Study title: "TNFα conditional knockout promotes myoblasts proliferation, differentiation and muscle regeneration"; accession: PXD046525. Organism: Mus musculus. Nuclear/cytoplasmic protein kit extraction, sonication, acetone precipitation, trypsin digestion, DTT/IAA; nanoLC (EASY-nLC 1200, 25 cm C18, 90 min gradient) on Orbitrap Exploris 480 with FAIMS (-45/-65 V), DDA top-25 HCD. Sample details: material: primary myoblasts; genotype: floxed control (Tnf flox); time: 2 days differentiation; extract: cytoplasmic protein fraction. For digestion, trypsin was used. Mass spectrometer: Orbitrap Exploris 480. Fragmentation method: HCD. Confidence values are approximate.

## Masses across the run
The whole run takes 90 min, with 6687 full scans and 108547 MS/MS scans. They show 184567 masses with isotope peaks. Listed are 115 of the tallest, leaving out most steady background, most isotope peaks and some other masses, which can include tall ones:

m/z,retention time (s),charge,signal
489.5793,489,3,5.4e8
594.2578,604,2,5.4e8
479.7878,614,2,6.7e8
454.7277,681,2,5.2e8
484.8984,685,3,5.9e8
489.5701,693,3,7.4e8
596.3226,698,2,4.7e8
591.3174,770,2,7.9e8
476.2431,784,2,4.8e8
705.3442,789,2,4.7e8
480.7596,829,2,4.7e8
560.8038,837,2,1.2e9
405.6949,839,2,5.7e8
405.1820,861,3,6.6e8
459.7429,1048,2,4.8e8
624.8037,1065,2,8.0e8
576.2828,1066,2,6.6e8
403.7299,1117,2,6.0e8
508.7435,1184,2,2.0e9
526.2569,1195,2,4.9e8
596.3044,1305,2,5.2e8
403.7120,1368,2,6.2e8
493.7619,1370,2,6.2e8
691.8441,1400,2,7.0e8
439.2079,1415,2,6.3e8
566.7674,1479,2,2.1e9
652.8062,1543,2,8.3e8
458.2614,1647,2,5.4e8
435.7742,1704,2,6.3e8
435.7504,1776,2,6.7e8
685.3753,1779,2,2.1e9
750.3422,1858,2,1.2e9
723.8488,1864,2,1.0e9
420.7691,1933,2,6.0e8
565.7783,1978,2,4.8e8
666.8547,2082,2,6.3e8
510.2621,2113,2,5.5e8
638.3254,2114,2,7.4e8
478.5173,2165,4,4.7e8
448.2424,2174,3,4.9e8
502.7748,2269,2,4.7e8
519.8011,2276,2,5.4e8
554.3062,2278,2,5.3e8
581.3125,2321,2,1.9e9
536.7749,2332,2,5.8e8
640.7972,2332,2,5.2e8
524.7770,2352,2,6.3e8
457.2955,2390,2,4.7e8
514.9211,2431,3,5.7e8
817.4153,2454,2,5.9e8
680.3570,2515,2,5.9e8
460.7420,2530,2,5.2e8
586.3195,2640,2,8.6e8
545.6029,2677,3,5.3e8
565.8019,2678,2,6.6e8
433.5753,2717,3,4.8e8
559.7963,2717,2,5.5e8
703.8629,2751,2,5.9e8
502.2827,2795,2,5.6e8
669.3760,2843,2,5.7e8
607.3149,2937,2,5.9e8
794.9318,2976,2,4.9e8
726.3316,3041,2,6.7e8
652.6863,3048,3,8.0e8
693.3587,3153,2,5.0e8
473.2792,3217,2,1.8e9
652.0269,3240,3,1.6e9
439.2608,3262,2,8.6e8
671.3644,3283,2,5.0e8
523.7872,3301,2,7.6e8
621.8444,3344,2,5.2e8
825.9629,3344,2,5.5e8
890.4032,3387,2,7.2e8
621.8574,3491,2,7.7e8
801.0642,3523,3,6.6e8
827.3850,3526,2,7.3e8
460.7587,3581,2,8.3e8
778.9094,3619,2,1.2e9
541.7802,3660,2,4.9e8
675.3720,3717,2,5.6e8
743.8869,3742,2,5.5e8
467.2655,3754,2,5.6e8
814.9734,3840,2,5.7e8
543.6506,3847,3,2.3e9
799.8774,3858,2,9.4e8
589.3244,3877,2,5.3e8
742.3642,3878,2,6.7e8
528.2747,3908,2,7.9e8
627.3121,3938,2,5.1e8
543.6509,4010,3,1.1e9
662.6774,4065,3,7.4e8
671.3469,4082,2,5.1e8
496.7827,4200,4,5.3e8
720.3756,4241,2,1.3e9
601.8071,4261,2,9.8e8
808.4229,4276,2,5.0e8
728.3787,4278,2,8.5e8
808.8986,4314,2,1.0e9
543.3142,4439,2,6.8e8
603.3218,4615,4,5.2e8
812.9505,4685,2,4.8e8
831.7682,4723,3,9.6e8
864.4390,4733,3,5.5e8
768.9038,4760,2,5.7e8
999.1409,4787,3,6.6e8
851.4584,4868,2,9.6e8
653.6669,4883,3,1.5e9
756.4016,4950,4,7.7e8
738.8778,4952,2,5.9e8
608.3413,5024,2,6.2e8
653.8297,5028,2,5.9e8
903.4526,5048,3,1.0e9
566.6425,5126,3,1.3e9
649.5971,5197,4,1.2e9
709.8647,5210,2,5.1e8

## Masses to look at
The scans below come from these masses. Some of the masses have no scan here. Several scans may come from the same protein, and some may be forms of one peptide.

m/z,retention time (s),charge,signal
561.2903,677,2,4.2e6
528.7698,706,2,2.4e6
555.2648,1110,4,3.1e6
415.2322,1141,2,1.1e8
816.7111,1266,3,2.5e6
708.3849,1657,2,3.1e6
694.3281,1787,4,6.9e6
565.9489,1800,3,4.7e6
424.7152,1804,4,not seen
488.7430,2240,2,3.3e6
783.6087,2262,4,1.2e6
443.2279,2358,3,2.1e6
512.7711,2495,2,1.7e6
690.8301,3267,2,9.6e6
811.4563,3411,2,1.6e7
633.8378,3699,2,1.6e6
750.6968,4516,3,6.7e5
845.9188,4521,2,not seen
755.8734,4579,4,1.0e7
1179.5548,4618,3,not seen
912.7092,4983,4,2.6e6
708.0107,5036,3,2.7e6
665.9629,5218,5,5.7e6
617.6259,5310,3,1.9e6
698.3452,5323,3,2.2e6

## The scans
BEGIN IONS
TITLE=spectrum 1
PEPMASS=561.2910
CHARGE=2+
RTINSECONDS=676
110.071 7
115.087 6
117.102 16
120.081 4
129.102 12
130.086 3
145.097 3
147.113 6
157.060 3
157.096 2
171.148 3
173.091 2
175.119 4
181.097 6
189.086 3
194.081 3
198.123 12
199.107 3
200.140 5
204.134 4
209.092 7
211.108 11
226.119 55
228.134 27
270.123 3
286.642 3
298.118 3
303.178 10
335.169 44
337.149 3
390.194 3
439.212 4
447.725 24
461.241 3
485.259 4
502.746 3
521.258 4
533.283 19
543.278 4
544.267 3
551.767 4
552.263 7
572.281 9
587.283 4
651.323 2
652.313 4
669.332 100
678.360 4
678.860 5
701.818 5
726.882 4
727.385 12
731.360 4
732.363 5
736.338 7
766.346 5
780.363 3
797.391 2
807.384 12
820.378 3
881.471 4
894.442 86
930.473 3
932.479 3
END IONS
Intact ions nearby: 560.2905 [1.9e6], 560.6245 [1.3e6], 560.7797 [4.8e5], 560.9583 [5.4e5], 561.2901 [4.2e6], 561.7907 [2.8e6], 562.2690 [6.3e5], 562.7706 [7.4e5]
Putative IDs:
- VQPQPPGDAGR (99%)
Peak annotations: 669.33: y7; 894.44: y9; 226.12: internal QP; 335.17: y7^2; 228.13: b2; 447.73: y9^2; 198.12: internal QP-CO; 211.11: b2-NH3; 303.18: y3; 572.28: y6; 200.14: a2; 439.21: y9-NH3^2; 175.12: y1; 390.19: y8-H2O^2; 502.75: y10-H2O^2; 286.64: y6^2; 780.36: y8-NH3; 797.39: y8; 651.32: y7-H2O

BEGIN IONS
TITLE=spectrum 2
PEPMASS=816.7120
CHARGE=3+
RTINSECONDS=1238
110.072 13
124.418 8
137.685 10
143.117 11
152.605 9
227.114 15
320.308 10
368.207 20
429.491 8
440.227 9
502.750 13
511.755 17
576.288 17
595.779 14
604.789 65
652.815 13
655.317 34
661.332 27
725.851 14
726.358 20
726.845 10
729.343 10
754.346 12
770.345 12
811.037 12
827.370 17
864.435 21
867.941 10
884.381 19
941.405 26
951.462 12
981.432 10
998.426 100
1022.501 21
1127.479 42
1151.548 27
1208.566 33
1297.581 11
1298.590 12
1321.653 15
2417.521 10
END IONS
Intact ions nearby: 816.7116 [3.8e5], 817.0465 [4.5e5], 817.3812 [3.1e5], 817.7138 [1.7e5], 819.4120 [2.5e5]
Putative IDs:
- NPRPPSSQSAEGLEGGGGN[+0.9840]GSANVHA (98%)
Peak annotations: 998.43: y12; 604.79: b12^2; 1127.48: y13; 655.32: y7; 1208.57: b12; 661.33: b13^2; 1151.55: b11; 941.41: y11; 864.44: b8; 1022.50: b10; 368.21: b3; 726.36: b14^2+i; 884.38: y10; 511.76: b10^2; 827.37: y9; 227.11: y2; 1321.65: b13; 595.78: b12-H2O^2; 725.85: b14^2; 502.75: b10-H2O^2; 652.82: b13-NH3^2; 110.07: Imm-H; 811.04: parent-NH3^3; 770.35: y8; 1298.59: y15+i; 951.46: b9; 1297.58: y15; 440.23: y4

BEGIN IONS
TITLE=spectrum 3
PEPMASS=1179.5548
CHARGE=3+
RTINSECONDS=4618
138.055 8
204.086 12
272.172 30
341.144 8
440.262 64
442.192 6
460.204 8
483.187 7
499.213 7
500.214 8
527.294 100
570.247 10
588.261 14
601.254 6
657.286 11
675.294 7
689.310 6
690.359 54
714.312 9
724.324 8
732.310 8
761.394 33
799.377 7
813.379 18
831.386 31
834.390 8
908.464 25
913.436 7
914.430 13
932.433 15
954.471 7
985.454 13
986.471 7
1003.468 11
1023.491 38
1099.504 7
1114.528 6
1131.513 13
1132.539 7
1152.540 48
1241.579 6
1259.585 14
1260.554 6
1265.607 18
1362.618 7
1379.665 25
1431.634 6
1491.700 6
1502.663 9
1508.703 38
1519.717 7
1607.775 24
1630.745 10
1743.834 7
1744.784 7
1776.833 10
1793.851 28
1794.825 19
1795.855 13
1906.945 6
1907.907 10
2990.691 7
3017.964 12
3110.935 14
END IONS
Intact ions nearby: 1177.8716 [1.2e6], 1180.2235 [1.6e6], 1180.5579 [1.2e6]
Putative IDs:
- AASETGASGVTAQQGDAQLGEVENLEDFAYSPAPR (99%)
Peak annotations: 527.29: y5; 440.26: y4; 690.36: y6; 1152.54: y10; 1508.70: y13; 1023.49: y9; 761.39: y7; 831.39: b10; 272.17: y2; 1793.85: y16; 908.46: y8; 1379.67: y12; 1607.78: y14; 813.38: b10-H2O; 1265.61: y11; 932.43: b11; 588.26: b7; 1259.59: b14; 985.45: b12-H2O; 914.43: b11-H2O; 1003.47: b12; 657.29: b8-H2O; 1630.75: b18; 570.25: b7-H2O; 1502.66: b17; 714.31: b9-H2O; 460.20: b5; 341.14: b4-H2O; 732.31: b9; 1743.83: b19; 1362.62: y12-NH3; 675.29: b8; 499.21: b6-H2O; 442.19: b5-H2O; 1241.58: b14-H2O; 1431.63: b16

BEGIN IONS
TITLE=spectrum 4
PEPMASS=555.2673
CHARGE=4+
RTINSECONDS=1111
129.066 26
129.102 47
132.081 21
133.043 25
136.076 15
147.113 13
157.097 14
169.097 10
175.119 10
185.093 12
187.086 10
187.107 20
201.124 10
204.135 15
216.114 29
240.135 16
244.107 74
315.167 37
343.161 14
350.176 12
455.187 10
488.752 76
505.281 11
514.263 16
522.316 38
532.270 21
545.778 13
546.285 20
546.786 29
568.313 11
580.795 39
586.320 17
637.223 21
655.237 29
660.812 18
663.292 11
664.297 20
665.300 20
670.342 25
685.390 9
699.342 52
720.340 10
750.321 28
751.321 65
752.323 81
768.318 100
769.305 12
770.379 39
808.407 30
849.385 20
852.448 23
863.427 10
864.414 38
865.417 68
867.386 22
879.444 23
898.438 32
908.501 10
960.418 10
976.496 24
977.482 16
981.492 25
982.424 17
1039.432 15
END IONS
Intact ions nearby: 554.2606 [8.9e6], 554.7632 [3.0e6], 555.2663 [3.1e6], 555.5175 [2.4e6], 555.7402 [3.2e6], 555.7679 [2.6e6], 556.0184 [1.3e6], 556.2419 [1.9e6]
Putative IDs:
- RLEDQGAQC[+57.0215]PSPAGGGDPLHR (99%)
Peak annotations: 488.75: y10^2; 699.34: b6; 770.38: b7; 580.80: y12^2; 522.32: y4; 898.44: b8; 808.41: y8; 133.04: Imm-C(cam); 976.50: y10; 879.44: y9; 532.27: y11^2; 660.81: y13^2; 514.26: b4; 350.18: b6^2; 175.12: y1; 455.19: internal PAGGGD

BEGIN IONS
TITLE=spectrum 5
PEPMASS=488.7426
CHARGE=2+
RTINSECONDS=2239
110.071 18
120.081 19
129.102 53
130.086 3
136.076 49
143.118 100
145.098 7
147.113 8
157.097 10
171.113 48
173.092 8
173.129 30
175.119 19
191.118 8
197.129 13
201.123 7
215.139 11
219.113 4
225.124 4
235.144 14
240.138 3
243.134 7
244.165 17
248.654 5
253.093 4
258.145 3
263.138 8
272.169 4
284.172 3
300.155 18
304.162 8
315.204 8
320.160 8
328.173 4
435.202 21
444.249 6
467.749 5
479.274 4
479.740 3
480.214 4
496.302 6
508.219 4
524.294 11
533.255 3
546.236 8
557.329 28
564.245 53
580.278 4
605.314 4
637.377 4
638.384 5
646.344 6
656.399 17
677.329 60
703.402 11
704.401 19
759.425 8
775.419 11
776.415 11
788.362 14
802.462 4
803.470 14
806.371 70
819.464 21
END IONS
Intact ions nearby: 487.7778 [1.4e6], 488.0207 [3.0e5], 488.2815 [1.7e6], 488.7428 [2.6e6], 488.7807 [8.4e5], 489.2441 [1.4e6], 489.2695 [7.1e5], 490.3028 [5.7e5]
Putative IDs:
- GLEIEMER (99%)
Peak annotations: 143.12: a2; 806.37: y6; 677.33: y5; 564.25: y4; 171.11: b2; 435.20: y3; 175.12: y1; 300.16: b3; 788.36: y6-H2O; 215.14: internal LE-CO; 304.16: y2; 546.24: y4-H2O; 243.13: internal LE; 225.12: internal LE-H2O; 479.74: parent-H2O^2

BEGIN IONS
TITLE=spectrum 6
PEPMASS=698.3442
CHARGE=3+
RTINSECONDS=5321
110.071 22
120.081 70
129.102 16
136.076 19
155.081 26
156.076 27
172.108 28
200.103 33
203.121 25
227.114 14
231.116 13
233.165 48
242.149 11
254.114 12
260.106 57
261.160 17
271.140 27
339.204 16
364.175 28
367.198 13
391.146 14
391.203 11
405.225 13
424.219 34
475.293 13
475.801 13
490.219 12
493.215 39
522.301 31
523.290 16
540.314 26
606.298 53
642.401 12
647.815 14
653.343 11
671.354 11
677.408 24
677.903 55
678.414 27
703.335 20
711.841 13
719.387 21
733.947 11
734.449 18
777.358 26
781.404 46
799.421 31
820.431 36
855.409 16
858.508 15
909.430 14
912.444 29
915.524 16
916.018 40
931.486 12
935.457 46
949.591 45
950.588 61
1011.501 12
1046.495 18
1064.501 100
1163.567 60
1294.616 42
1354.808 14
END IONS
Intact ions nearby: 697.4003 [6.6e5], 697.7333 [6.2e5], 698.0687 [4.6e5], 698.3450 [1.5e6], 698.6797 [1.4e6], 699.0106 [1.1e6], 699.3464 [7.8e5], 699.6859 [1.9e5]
Putative IDs:
- QAALGVMQMVEDTLIEHAH (99%)
Peak annotations: 1064.50: y9; 1163.57: y10; 260.11: internal MQ; 606.30: y5; 935.46: y8; 781.40: b8-H2O; 1294.62: y11; 493.22: y4; 820.43: y7; 424.22: b5-NH3; 200.10: b2; 522.30: b6-H2O; 799.42: b8; 912.44: b9-H2O; 172.11: a2; 364.18: y3; 271.14: b3; 156.08: y1; 540.31: b6; 777.36: y13^2; 203.12: internal VM-CO; 110.07: Imm-H; 719.39: y6; 703.34: y12-NH3^2; 1046.50: y9-H2O; 855.41: y15^2; 523.29: b6-NH3; 391.15: internal MQM; 647.82: y11^2; 227.11: y2; 231.12: internal VM; 367.20: b4-NH3; 711.84: y12^2; 1011.50: b10-H2O; 254.11: b3-NH3; 490.22: internal VMQM; 242.15: internal ALG; 671.35: b7; 653.34: b7-H2O

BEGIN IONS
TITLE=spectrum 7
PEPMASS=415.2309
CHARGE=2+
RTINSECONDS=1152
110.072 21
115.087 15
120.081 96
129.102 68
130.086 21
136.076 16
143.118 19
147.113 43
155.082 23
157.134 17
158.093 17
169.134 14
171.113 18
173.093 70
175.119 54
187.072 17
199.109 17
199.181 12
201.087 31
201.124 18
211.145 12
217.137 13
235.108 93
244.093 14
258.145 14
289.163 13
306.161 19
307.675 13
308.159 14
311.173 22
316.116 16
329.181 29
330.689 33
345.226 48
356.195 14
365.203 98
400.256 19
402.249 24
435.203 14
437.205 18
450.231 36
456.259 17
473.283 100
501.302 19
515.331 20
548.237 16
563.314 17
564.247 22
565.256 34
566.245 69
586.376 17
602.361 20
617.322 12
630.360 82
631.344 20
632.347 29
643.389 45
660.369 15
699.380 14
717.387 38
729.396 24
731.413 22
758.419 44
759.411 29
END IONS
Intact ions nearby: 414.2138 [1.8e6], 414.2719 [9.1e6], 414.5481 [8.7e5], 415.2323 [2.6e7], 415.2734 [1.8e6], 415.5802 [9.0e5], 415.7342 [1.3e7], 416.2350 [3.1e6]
Putative IDs:
- AN[+0.9840]GIQGLR (99%)
Peak annotations: 473.28: y4; 175.12: y1; 345.23: y3; 643.39: y6; 758.42: y7; 158.09: y1-NH3; 456.26: y4-NH3; 187.07: b2; 244.09: b3

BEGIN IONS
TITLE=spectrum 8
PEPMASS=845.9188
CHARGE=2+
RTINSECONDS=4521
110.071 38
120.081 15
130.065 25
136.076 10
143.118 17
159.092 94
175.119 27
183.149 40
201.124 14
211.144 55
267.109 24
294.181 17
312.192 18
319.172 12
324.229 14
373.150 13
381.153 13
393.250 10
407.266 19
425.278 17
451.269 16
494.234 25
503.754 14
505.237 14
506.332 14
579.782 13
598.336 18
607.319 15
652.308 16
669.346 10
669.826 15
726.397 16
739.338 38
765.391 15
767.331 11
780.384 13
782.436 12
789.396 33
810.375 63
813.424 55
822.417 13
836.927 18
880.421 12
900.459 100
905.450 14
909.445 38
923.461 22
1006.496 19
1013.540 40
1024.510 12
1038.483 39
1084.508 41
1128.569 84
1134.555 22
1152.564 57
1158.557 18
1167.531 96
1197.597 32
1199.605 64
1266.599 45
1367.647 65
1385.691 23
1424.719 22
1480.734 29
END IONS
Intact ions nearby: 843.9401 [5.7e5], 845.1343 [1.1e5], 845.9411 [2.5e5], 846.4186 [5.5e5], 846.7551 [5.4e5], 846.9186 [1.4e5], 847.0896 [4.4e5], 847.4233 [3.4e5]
Putative IDs:
- HENILGFIASDMTSR (99%)
Peak annotations: 1084.51: y10; 110.07: Imm-H; 1197.60: b11; 175.12: y1; 494.23: b4; 267.11: b2; 1424.72: y13; 607.32: b5; 120.08: Imm-F; 505.24: y9-H2O^2; 381.15: b3; 880.42: y8; 767.33: y7
Likely interfering peptide: AVTLHDQGTTQWADLSSQFYLR [z=3] - 451.27: y3; 598.34: y4; 726.40: y5; 765.39: b7; 813.42: y6; 900.46: y7; 923.46: b9; 1013.54: y8; 1024.51: b10; 1128.57: y9; 1152.56: b11; 1199.61: y10; 1385.69: y11

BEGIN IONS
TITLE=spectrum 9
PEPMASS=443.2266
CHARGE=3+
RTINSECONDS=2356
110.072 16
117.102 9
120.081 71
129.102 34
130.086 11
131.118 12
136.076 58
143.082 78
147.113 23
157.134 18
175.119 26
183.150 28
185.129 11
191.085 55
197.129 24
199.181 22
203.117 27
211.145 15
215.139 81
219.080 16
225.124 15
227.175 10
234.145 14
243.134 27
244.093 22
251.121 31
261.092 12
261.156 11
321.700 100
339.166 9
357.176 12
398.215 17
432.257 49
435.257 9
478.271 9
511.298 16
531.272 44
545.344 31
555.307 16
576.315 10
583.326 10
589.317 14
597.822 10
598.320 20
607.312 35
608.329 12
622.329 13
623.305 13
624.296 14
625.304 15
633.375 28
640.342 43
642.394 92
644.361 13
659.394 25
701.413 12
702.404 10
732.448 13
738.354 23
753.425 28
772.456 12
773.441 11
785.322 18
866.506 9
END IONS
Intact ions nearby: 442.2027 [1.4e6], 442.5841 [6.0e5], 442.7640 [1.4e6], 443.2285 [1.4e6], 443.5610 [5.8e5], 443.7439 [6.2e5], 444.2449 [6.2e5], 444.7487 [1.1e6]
Putative IDs:
- SMENLIELHNK (99%)
Peak annotations: 191.09: a2; 640.34: y5; 129.10: y1-H2O; 753.43: y6; 147.11: y1; 398.22: y3; 555.31: y9^2; 511.30: y4; 110.07: Imm-H; 219.08: b2; 622.33: y5-H2O; 130.09: y1-NH3; 261.16: y2; 866.51: y7

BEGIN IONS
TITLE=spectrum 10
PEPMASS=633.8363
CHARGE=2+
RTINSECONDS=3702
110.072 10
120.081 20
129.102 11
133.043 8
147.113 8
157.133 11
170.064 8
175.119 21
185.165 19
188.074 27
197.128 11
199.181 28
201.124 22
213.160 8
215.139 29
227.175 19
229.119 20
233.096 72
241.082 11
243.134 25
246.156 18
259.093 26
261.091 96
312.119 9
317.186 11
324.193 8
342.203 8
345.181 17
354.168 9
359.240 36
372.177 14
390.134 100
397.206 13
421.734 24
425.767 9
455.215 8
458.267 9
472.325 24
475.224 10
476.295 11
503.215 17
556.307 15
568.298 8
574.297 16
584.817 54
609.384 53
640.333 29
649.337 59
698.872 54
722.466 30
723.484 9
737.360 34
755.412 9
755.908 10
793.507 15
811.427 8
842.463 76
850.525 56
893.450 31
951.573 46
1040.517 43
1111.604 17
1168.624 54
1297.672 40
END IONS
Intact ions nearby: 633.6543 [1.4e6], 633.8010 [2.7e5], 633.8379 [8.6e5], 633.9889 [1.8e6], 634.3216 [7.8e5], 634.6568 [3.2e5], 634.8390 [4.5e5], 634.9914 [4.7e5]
Putative IDs:
- [-17.0265]-QEAIPEDIIQK (90%)
Peak annotations: 842.46: y7; 421.73: y7^2; 241.08: b2; 129.10: y1-H2O; 312.12: b3; 147.11: y1
Likely interfering peptide: MEEIVEGC[+57.0215]TGALHILAR [z=3] - 175.12: y1; 246.16: y2; 261.09: b2; 359.24: y3; 390.13: b3; 472.33: y4; 503.22: b4; 609.38: y5; 722.47: y6; 793.51: y7; 850.53: y8; 951.57: y9; 1111.60: y10; 1168.62: y11; 1297.67: y12

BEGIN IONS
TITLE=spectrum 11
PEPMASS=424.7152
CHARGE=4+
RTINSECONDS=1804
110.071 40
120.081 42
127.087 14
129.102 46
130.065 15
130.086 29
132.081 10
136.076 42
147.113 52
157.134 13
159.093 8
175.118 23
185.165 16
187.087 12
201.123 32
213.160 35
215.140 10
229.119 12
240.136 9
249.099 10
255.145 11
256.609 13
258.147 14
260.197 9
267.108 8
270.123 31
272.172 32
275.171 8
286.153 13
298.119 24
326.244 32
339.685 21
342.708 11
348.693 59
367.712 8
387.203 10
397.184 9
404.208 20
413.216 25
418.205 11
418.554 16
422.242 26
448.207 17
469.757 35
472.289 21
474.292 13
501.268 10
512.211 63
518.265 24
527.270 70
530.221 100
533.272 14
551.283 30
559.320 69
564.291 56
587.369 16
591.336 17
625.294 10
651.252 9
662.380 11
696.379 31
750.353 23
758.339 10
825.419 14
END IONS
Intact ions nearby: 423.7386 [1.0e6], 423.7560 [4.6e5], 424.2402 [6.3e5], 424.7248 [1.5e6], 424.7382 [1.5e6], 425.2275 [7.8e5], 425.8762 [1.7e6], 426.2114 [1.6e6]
Putative IDs:
- EREDLDLEHSSLPR (99%)
Peak annotations: 530.22: b4; 527.27: y9^2; 559.32: y5; 512.21: b4-H2O; 348.69: y6^2; 110.07: Imm-H; 469.76: y8^2; 201.12: internal SL; 272.17: y2; 696.38: y6; 413.22: y7^2; 518.27: y9-H2O^2; 175.12: y1; 472.29: y4; 339.69: y6-H2O^2; 404.21: y7-H2O^2; 825.42: y7; 286.15: b2; 256.61: b4-H2O^2; 229.12: internal DL; 255.15: y2-NH3; 249.10: internal EH-H2O; 387.20: a3; 625.29: b5-H2O; 758.34: b6; 397.18: b3-H2O; 267.11: internal EH

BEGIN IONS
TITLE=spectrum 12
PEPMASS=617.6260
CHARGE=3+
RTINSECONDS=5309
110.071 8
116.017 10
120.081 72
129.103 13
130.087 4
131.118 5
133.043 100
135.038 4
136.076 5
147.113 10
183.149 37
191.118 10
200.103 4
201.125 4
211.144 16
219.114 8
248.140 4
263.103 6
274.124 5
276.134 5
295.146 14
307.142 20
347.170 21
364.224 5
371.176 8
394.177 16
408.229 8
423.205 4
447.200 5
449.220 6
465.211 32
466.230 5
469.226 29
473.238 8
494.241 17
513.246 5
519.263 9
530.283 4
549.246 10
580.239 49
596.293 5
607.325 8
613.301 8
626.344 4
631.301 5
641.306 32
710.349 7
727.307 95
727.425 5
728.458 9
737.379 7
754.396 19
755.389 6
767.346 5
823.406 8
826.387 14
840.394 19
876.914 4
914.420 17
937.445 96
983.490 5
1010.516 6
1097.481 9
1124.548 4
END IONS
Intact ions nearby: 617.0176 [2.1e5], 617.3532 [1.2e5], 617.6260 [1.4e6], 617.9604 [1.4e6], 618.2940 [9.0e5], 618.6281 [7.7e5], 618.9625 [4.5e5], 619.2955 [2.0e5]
Putative IDs:
- FAQFFLC[+57.0215]PLFDASC[+57.0215]K (99%)
Peak annotations: 133.04: Imm-C(cam); 937.45: y8; 727.31: y6; 120.08: Imm-F; 580.24: y5; 183.15: internal PL-CO; 465.21: y4; 641.31: b5; 469.23: y8^2; 347.17: b3; 307.14: y2; 840.39: y7; 754.40: b6; 494.24: b4; 914.42: b7; 211.14: internal PL; 394.18: y3; 295.15: internal FF; 129.10: y1-H2O; 549.25: y9^2; 191.12: a2; 147.11: y1; 1097.48: y9; 408.23: internal FFL; 473.24: internal PLFD; 371.18: internal LC[+57.0215]P; 219.11: b2; 737.38: b6-NH3; 263.10: internal FD; 274.12: internal LC[+57.0215]; 276.13: internal QF; 447.20: y4-H2O; 130.09: y1-NH3; 200.10: internal AQ; 423.21: internal QFF; 1124.55: b9; 248.14: internal QF-CO

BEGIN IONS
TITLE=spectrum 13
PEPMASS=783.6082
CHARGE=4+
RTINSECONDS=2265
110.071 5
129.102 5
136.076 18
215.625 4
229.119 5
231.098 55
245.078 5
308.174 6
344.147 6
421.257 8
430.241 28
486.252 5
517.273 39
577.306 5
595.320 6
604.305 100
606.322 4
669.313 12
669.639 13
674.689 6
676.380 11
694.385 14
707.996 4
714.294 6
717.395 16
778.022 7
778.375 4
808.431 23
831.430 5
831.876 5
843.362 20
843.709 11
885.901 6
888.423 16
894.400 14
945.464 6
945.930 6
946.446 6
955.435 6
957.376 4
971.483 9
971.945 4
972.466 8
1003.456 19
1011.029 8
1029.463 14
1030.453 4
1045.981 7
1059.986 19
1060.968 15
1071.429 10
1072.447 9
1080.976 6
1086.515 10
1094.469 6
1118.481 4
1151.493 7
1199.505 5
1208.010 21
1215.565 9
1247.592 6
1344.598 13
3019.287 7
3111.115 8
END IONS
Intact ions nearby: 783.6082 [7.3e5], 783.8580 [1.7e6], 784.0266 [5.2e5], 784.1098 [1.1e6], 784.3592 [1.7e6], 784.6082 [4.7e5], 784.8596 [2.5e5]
Putative IDs:
- HGILSSVNYDEEPDKEEDEGGNLSSPSAR (99%)
Peak annotations: 604.31: y6; 517.27: y5; 430.24: y4; 808.43: b8; 1208.01: b22^2; 843.36: b23^3; 136.08: Imm-Y; 717.40: y7; 694.39: b7; 894.40: y17^2; 1029.46: b18^2; 1344.60: b12; 676.38: b7-H2O; 1086.52: b10; 1072.45: y20-NH3^2; 971.48: b9; 1215.57: b11; 421.26: b4; 308.17: b3; 714.29: internal PDKEED; 945.46: y10; 595.32: b6; 1080.98: y20^2; 885.90: y17-NH3^2; 486.25: b9^2; 577.31: b6-H2O; 831.43: y8; 110.07: Imm-H; 1199.51: b22-NH3^2; 245.08: internal DE; 971.95: b17^2; 215.63: y4^2

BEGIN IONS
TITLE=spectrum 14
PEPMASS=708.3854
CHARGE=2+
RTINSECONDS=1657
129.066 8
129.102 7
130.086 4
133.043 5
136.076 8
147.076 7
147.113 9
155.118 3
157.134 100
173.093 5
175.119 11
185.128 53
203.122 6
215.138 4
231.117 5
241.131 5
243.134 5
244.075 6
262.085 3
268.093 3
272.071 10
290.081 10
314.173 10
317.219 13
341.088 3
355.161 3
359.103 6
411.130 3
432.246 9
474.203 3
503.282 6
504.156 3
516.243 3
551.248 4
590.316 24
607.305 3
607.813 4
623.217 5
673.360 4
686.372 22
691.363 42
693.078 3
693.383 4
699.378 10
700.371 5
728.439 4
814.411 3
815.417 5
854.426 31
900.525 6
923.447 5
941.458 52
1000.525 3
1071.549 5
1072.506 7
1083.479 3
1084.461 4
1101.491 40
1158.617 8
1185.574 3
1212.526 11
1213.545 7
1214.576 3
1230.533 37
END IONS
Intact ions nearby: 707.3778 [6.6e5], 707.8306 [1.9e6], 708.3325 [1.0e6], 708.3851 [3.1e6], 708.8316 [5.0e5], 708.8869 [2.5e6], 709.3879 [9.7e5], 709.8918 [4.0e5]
Putative IDs:
- TREETAAQLAGLR (90%)
Peak annotations: 175.12: y1; 699.38: parent-H2O^2; 1158.62: y11; 900.53: y9; 241.13: b2-NH3; 1071.55: b10; 728.44: y7; 516.24: b4; 1000.53: b9
Likely interfering peptide: AIEC[+57.0215]SYTSADGLK [z=2] - 147.11: y1; 185.13: b2; 314.17: b3; 317.22: y3; 432.25: y4; 474.20: b4; 503.28: y5; 590.32: y6; 691.36: y7; 854.43: y8; 941.46: y9; 1101.49: y10; 1230.53: y11

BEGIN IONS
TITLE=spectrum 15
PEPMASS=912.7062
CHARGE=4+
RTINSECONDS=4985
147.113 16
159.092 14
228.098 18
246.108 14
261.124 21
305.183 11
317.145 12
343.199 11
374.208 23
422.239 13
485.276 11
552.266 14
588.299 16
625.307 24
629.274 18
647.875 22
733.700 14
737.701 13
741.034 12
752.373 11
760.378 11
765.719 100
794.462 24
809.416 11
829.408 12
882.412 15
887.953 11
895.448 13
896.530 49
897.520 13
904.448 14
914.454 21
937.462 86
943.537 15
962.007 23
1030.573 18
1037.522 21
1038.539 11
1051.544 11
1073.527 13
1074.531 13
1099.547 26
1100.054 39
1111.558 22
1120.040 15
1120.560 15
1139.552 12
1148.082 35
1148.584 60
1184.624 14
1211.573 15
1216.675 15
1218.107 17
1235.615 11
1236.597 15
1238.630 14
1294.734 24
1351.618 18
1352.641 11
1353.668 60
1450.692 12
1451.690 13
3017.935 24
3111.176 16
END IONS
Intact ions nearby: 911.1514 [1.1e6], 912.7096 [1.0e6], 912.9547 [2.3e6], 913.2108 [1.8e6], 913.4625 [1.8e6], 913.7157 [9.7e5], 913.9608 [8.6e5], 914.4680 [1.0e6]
Putative IDs:
- SSAALDVHIGSLSDPPNIPGLSHFC[+57.0215]EHMLFLGTK (90%)
Peak annotations: 765.72: y20^3; 937.46: y16^2; 1148.58: y20^2+i; 1353.67: b14; 1100.05: y19^2+i; 1148.08: y20^2; 1099.55: y19^2; 625.31: y16^3; 228.10: b3-H2O; 147.11: y1; 246.11: b3; 1238.63: b13; 1073.53: y29^3; 422.24: internal PPNI; 1139.55: y20-NH3^2; 317.15: b4; 305.18: y3; 887.95: b18^2; 343.20: internal SAAL; 1038.54: b11

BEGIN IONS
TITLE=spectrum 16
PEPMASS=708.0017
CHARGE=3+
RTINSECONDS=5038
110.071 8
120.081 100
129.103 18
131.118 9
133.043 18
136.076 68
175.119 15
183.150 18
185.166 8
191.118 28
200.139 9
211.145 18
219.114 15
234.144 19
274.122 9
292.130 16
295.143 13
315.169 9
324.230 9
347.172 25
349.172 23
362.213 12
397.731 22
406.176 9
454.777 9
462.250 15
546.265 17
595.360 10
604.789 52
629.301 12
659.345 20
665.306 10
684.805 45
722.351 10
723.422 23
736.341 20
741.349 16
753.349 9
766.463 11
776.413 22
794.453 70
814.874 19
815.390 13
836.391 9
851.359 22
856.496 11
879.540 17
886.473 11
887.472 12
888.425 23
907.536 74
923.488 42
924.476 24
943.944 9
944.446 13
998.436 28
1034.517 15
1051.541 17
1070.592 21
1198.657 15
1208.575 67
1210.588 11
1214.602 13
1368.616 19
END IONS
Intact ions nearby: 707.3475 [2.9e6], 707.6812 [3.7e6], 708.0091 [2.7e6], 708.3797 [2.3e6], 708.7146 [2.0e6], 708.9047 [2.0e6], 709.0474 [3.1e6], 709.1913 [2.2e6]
Relative to scan 12, this peptide measures about 271.13 Da heavier. Recurring here: scan 12's b2 and b3. Moved by the same mass: scan 12's y3 to 665.31 (y5 here), y4 to 736.34 (y6 here), y5 to 851.36 (y7 here), y6 to 998.44 (y8 here), y8 to 1208.58 (y10 here).
Putative IDs:
- FAQFFLC[+57.0215]PLFDASC[+57.0215]KDR (99%)
Peak annotations: 120.08: Imm-F; 1208.58: y10; 604.79: y10^2; 684.81: y11^2; 191.12: a2; 998.44: y8; 347.17: b3; 888.43: y14^2; 851.36: y7; 736.34: y6; 814.87: y13^2; 1368.62: y11; 133.04: Imm-C(cam); 741.35: y12^2; 175.12: y1; 219.11: b2; 944.45: y15-NH3^2+i; 665.31: y5; 943.94: y15-NH3^2

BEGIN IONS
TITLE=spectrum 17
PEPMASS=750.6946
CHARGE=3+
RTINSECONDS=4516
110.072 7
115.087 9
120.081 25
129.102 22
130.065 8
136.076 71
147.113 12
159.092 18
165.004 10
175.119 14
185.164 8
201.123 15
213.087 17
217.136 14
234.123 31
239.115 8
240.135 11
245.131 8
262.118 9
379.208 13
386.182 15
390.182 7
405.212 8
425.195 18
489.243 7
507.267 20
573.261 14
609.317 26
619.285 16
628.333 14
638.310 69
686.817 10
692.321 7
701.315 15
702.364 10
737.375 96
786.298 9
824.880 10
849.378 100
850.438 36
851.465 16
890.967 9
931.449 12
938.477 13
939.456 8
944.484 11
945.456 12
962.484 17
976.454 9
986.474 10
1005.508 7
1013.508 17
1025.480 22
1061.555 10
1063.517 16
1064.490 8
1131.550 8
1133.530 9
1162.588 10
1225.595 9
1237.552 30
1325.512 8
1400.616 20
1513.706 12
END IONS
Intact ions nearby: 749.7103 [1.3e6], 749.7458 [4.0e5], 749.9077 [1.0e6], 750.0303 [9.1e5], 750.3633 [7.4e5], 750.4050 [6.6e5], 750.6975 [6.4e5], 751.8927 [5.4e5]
Putative IDs:
- NFQIVHGNDPDYIVMQFGR (90%)
Peak annotations: 737.38: y6; 136.08: Imm-Y; 638.31: y5; 234.12: a2; 1237.55: b11; 120.08: Imm-F; 1025.48: b9; 507.27: y4; 1400.62: b12; 213.09: internal DP; 619.29: b11^2; 175.12: y1; 379.21: y3; 1513.71: b13; 986.47: y17-NH3^2; 824.88: y14^2; 262.12: b2; 1225.60: y10; 110.07: Imm-H

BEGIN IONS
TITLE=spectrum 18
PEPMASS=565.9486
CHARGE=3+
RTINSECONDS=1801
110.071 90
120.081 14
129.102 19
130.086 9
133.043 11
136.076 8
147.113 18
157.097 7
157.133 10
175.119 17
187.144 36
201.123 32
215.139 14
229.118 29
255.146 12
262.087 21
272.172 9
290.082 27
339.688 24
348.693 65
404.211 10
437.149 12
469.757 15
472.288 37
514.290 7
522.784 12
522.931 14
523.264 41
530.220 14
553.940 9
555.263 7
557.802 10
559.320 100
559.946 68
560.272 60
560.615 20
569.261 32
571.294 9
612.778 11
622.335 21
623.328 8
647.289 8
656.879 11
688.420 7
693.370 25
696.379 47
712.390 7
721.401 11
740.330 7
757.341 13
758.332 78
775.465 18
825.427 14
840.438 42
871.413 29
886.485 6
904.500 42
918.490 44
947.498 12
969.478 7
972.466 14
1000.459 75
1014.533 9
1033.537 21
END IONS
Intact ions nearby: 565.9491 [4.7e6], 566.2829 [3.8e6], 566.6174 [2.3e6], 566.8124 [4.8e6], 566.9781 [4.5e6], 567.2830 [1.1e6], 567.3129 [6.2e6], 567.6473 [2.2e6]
Same neutral mass as scan 11, in a different charge state and at about the same time. The peaks in common include scan 11's y1, y2, y4, y5, y6, y6^2, y7 and y8^2.
Putative IDs:
- EREDLDLEHSSLPR (99%)
Peak annotations: 559.32: y5; 110.07: Imm-H; 758.33: b6; 1000.46: b8; 559.95: parent-H2O^3; 348.69: y6^2; 560.27: parent-NH3^3; 696.38: y6; 472.29: y4; 201.12: internal SL; 569.26: b9^2; 871.41: b7; 229.12: internal DL; 339.69: y6-H2O^2; 175.12: y1; 469.76: y8^2; 522.93: y13^3; 972.47: a8; 825.43: y7; 530.22: b4; 255.15: y2-NH3; 612.78: b10^2; 404.21: y7-H2O^2; 272.17: y2; 647.29: b11-H2O^2

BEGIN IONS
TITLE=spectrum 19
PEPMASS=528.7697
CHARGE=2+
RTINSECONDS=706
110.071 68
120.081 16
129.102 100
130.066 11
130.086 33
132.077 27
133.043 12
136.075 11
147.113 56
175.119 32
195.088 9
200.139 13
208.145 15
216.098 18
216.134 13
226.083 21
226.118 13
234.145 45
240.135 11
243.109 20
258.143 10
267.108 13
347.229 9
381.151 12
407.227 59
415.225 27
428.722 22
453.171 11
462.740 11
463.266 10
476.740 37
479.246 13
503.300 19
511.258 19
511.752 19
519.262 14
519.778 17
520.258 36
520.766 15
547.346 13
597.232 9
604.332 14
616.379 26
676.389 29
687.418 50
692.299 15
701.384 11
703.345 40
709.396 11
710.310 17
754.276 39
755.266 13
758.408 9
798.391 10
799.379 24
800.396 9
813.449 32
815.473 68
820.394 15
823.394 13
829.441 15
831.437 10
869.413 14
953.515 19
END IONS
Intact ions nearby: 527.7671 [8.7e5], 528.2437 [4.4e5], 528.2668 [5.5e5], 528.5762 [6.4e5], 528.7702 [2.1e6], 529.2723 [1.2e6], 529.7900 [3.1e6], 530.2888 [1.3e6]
Putative IDs:
- NEHESLLSK (99%)
Peak annotations: 129.10: y1-H2O; 110.07: Imm-H; 407.23: y7^2; 147.11: y1; 234.15: y2; 520.26: parent-NH3^2; 130.09: y1-NH3; 813.45: y7; 676.39: y6; 226.08: b2-H2O; 216.10: a2; 710.31: b6; 692.30: b6-H2O; 823.39: b7; 547.35: y5; 216.13: y2-H2O; 381.15: b3; 462.74: y8-H2O^2; 347.23: y3; 597.23: b5

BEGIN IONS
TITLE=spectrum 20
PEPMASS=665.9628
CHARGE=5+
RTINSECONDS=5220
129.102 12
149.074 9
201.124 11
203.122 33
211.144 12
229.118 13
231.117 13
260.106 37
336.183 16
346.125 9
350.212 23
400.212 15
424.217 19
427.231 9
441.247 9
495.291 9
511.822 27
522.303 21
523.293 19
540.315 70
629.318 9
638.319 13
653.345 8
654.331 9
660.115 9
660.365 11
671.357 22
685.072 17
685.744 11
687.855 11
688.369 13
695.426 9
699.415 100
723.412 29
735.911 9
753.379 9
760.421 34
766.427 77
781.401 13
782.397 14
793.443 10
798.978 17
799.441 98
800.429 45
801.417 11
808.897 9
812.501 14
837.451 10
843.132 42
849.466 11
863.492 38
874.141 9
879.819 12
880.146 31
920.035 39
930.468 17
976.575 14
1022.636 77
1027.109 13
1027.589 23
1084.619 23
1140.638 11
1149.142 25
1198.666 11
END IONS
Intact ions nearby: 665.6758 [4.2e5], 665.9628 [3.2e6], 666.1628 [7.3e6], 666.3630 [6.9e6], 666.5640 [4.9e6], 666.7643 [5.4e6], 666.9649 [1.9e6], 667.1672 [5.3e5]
Putative IDs:
- QAALGVMQMVEDTLIEHAHTKPLLPSQLVR (99%)
Peak annotations: 699.42: y6; 799.44: y21^3; 766.43: y20^3; 1022.64: y9; 540.32: b6; 843.13: y22^3; 920.04: y16^2; 863.49: y15^2; 260.11: internal MQ; 203.12: internal VM-CO; 723.41: y19^3; 511.82: y9^2; 1149.14: y20^2; 1084.62: y19^2; 350.21: y6^2; 671.36: b7; 522.30: b6-H2O; 424.22: b5-NH3; 523.29: b6-NH3; 930.47: b9; 798.98: y14^2; 685.07: y18^3; 976.58: y17^2; 812.50: y7; 782.40: b8-NH3; 1027.11: y18^2; 229.12: internal VE; 781.40: b8-H2O; 231.12: internal VM; 211.14: internal PL; 1198.67: y21^2; 201.12: internal VE-CO; 1140.64: y20-NH3^2; 441.25: b5; 346.13: internal EDT; 654.33: b7-NH3; 653.35: b7-H2O

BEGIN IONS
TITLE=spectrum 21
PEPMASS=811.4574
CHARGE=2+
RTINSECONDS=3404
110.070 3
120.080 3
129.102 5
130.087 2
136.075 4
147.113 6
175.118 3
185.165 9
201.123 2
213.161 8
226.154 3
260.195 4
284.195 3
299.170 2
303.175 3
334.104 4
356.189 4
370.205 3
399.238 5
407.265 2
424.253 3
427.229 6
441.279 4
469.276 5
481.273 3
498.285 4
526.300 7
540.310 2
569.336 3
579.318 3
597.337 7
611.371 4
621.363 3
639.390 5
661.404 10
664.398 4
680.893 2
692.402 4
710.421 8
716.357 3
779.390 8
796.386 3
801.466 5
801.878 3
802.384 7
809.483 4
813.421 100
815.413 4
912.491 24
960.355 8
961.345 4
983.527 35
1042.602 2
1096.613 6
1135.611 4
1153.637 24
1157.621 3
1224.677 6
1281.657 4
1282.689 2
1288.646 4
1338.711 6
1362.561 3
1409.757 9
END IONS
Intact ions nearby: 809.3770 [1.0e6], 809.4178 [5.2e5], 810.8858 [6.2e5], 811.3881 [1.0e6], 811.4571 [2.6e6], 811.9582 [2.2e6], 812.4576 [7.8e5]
Putative IDs:
- LVAGGAGLAVPGGLGEQR (99%)
Peak annotations: 813.42: y8; 983.53: y10; 1153.64: y12; 912.49: y9; 185.17: a2; 1409.76: y16; 213.16: b2; 710.42: b9; 526.30: b7; 1096.61: y11; 1338.71: y15; 1224.68: y13; 639.39: b8; 469.28: b6; 441.28: a6; 1135.61: y12-H2O; 692.40: b9-H2O; 809.48: b10; 621.36: b8-H2O; 716.36: y7; 175.12: y1; 796.39: y8-NH3; 303.18: y2; 284.20: b3; 299.17: internal GAGL
Likely interfering peptide: GEM[+15.9949]MDLQHGSLFLK [z=2] - 147.11: y1; 260.20: y2; 334.10: b3; 407.27: y3; 801.47: y7; 1042.60: y9

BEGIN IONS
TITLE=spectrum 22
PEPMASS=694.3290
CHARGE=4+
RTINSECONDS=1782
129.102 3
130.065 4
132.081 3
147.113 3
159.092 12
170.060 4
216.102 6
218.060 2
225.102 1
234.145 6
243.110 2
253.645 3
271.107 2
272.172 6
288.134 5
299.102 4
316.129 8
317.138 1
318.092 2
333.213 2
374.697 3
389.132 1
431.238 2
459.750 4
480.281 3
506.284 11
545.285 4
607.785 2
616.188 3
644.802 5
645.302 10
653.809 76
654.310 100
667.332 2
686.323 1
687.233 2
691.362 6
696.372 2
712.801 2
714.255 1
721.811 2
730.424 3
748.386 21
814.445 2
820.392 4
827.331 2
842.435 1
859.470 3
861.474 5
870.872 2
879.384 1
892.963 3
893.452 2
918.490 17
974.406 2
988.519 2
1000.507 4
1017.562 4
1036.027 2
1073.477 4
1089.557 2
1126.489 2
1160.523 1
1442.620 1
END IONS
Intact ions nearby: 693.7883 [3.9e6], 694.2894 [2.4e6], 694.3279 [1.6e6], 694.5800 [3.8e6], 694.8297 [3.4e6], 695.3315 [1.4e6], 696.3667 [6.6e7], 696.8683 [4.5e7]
Putative IDs:
- WESDDAASQTGHGVSTQVGLGGQPHPR (90%)
Peak annotations: 748.39: y7; 918.49: y9; 159.09: Imm-W; 506.28: y4; 316.13: b2; 691.36: y6; 272.17: y2; 861.47: y8; 288.13: a2; 1000.51: y20^2; 1017.56: y10; 459.75: y9^2; 820.39: y25^3; 374.70: y7^2; 253.65: y4^2; 892.96: y18^2; 431.24: y8^2; 1036.03: y21^2; 667.33: y20^3; 318.09: internal SDD; 1126.49: b23-NH3^2; 243.11: internal GGQ; 712.80: b14-NH3^2; 879.38: b17^2; 389.13: internal SDDA; 842.44: y17^2

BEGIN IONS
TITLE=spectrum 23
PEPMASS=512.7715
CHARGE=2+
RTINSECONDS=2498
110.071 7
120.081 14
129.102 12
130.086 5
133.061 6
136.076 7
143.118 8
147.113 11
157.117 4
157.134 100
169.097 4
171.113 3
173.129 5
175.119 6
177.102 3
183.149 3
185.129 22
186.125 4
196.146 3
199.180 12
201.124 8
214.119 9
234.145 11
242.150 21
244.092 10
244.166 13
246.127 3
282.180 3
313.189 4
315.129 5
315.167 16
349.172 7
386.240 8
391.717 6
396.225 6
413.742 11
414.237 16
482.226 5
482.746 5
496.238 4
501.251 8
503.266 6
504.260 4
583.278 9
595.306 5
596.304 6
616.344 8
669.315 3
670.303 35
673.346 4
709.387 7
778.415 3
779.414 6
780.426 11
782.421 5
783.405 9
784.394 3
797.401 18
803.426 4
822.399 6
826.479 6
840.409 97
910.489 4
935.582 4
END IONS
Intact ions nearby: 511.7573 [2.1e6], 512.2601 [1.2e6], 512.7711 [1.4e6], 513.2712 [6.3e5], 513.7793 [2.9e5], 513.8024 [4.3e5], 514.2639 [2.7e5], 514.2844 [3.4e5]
Putative IDs:
- AIGLSSFDSK (99%)
Peak annotations: 157.13: a2; 840.41: y8; 670.30: y6; 185.13: b2; 242.15: b3; 120.08: Imm-F; 129.10: y1-H2O; 147.11: y1; 234.15: y2; 583.28: y5; 143.12: internal IG-CO; 201.12: internal LS; 349.17: y3; 822.40: y8-H2O; 130.09: y1-NH3; 173.13: internal LS-CO; 496.24: y4; 504.26: parent-NH3^2; 171.11: internal IG

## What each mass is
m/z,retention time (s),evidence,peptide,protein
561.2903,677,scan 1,VQPQPPGDAGR,Pkd2
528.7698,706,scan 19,NEHESLLSK,Tulp3
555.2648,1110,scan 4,RLEDQGAQC[+57.0215]PSPAGGGDPLHR,Pkd2
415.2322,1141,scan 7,AN[+0.9840]GIQGLR,Ide
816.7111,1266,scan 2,NPRPPSSQSAEGLEGGGGN[+0.9840]GSANVHA,Pkd2
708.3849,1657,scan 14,TREETAAQLAGLR,Pkd2
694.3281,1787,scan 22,WESDDAASQTGHGVSTQVGLGGQPHPR,Pkd2
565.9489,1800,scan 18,EREDLDLEHSSLPR,Pkd2
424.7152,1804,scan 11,EREDLDLEHSSLPR,Pkd2
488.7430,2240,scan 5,GLEIEMER,Pkd2
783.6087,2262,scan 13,HGILSSVNYDEEPDKEEDEGGNLSSPSAR,Tulp3
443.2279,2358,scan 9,SMENLIELHNK,Tulp3
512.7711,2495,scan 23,AIGLSSFDSK,Tulp3
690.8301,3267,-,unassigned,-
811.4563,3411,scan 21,LVAGGAGLAVPGGLGEQR,Pkd2
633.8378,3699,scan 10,[-17.0265]-QEAIPEDIIQK,a variant or close relative of Ide
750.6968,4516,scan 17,NFQIVHGNDPDYIVMQFGR,Tulp3
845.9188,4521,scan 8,HENILGFIASDMTSR,Acvr1
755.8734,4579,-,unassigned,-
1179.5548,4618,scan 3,AASETGASGVTAQQGDAQLGEVENLEDFAYSPAPR,Tulp3
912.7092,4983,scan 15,SSAALDVHIGSLSDPPNIPGLSHFC[+57.0215]EHMLFLGTK,Ide
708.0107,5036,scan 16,FAQFFLC[+57.0215]PLFDASC[+57.0215]KDR,a variant or close relative of Ide
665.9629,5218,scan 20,QAALGVMQMVEDTLIEHAHTKPLLPSQLVR,Ide
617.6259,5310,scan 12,FAQFFLC[+57.0215]PLFDASC[+57.0215]K,a variant or close relative of Ide
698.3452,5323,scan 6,QAALGVMQMVEDTLIEHAH,Ide

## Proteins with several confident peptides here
- Scans 1, 2, 4, 5, 11, 14, 18, 21 and 22: 8 peptides of Polycystin-2 (Pkd2, O35245). These scans cover residues 7-17, 29-54, 154-174, 396-408, 783-796 and 914-966 of its 966 residues.
- Scans 3, 9, 13, 17, 19 and 23: 6 peptides of Tubby-related protein 3 (Tulp3, O88413). These scans cover residues 143-171, 182-216, 359-367, 372-382, 408-426 and 447-456 of its 460 residues.
- Scans 6, 7, 10, 12, 15, 16 and 20: 7 peptides of Insulin-degrading enzyme (Ide, Q9JHR7) or of its close relatives.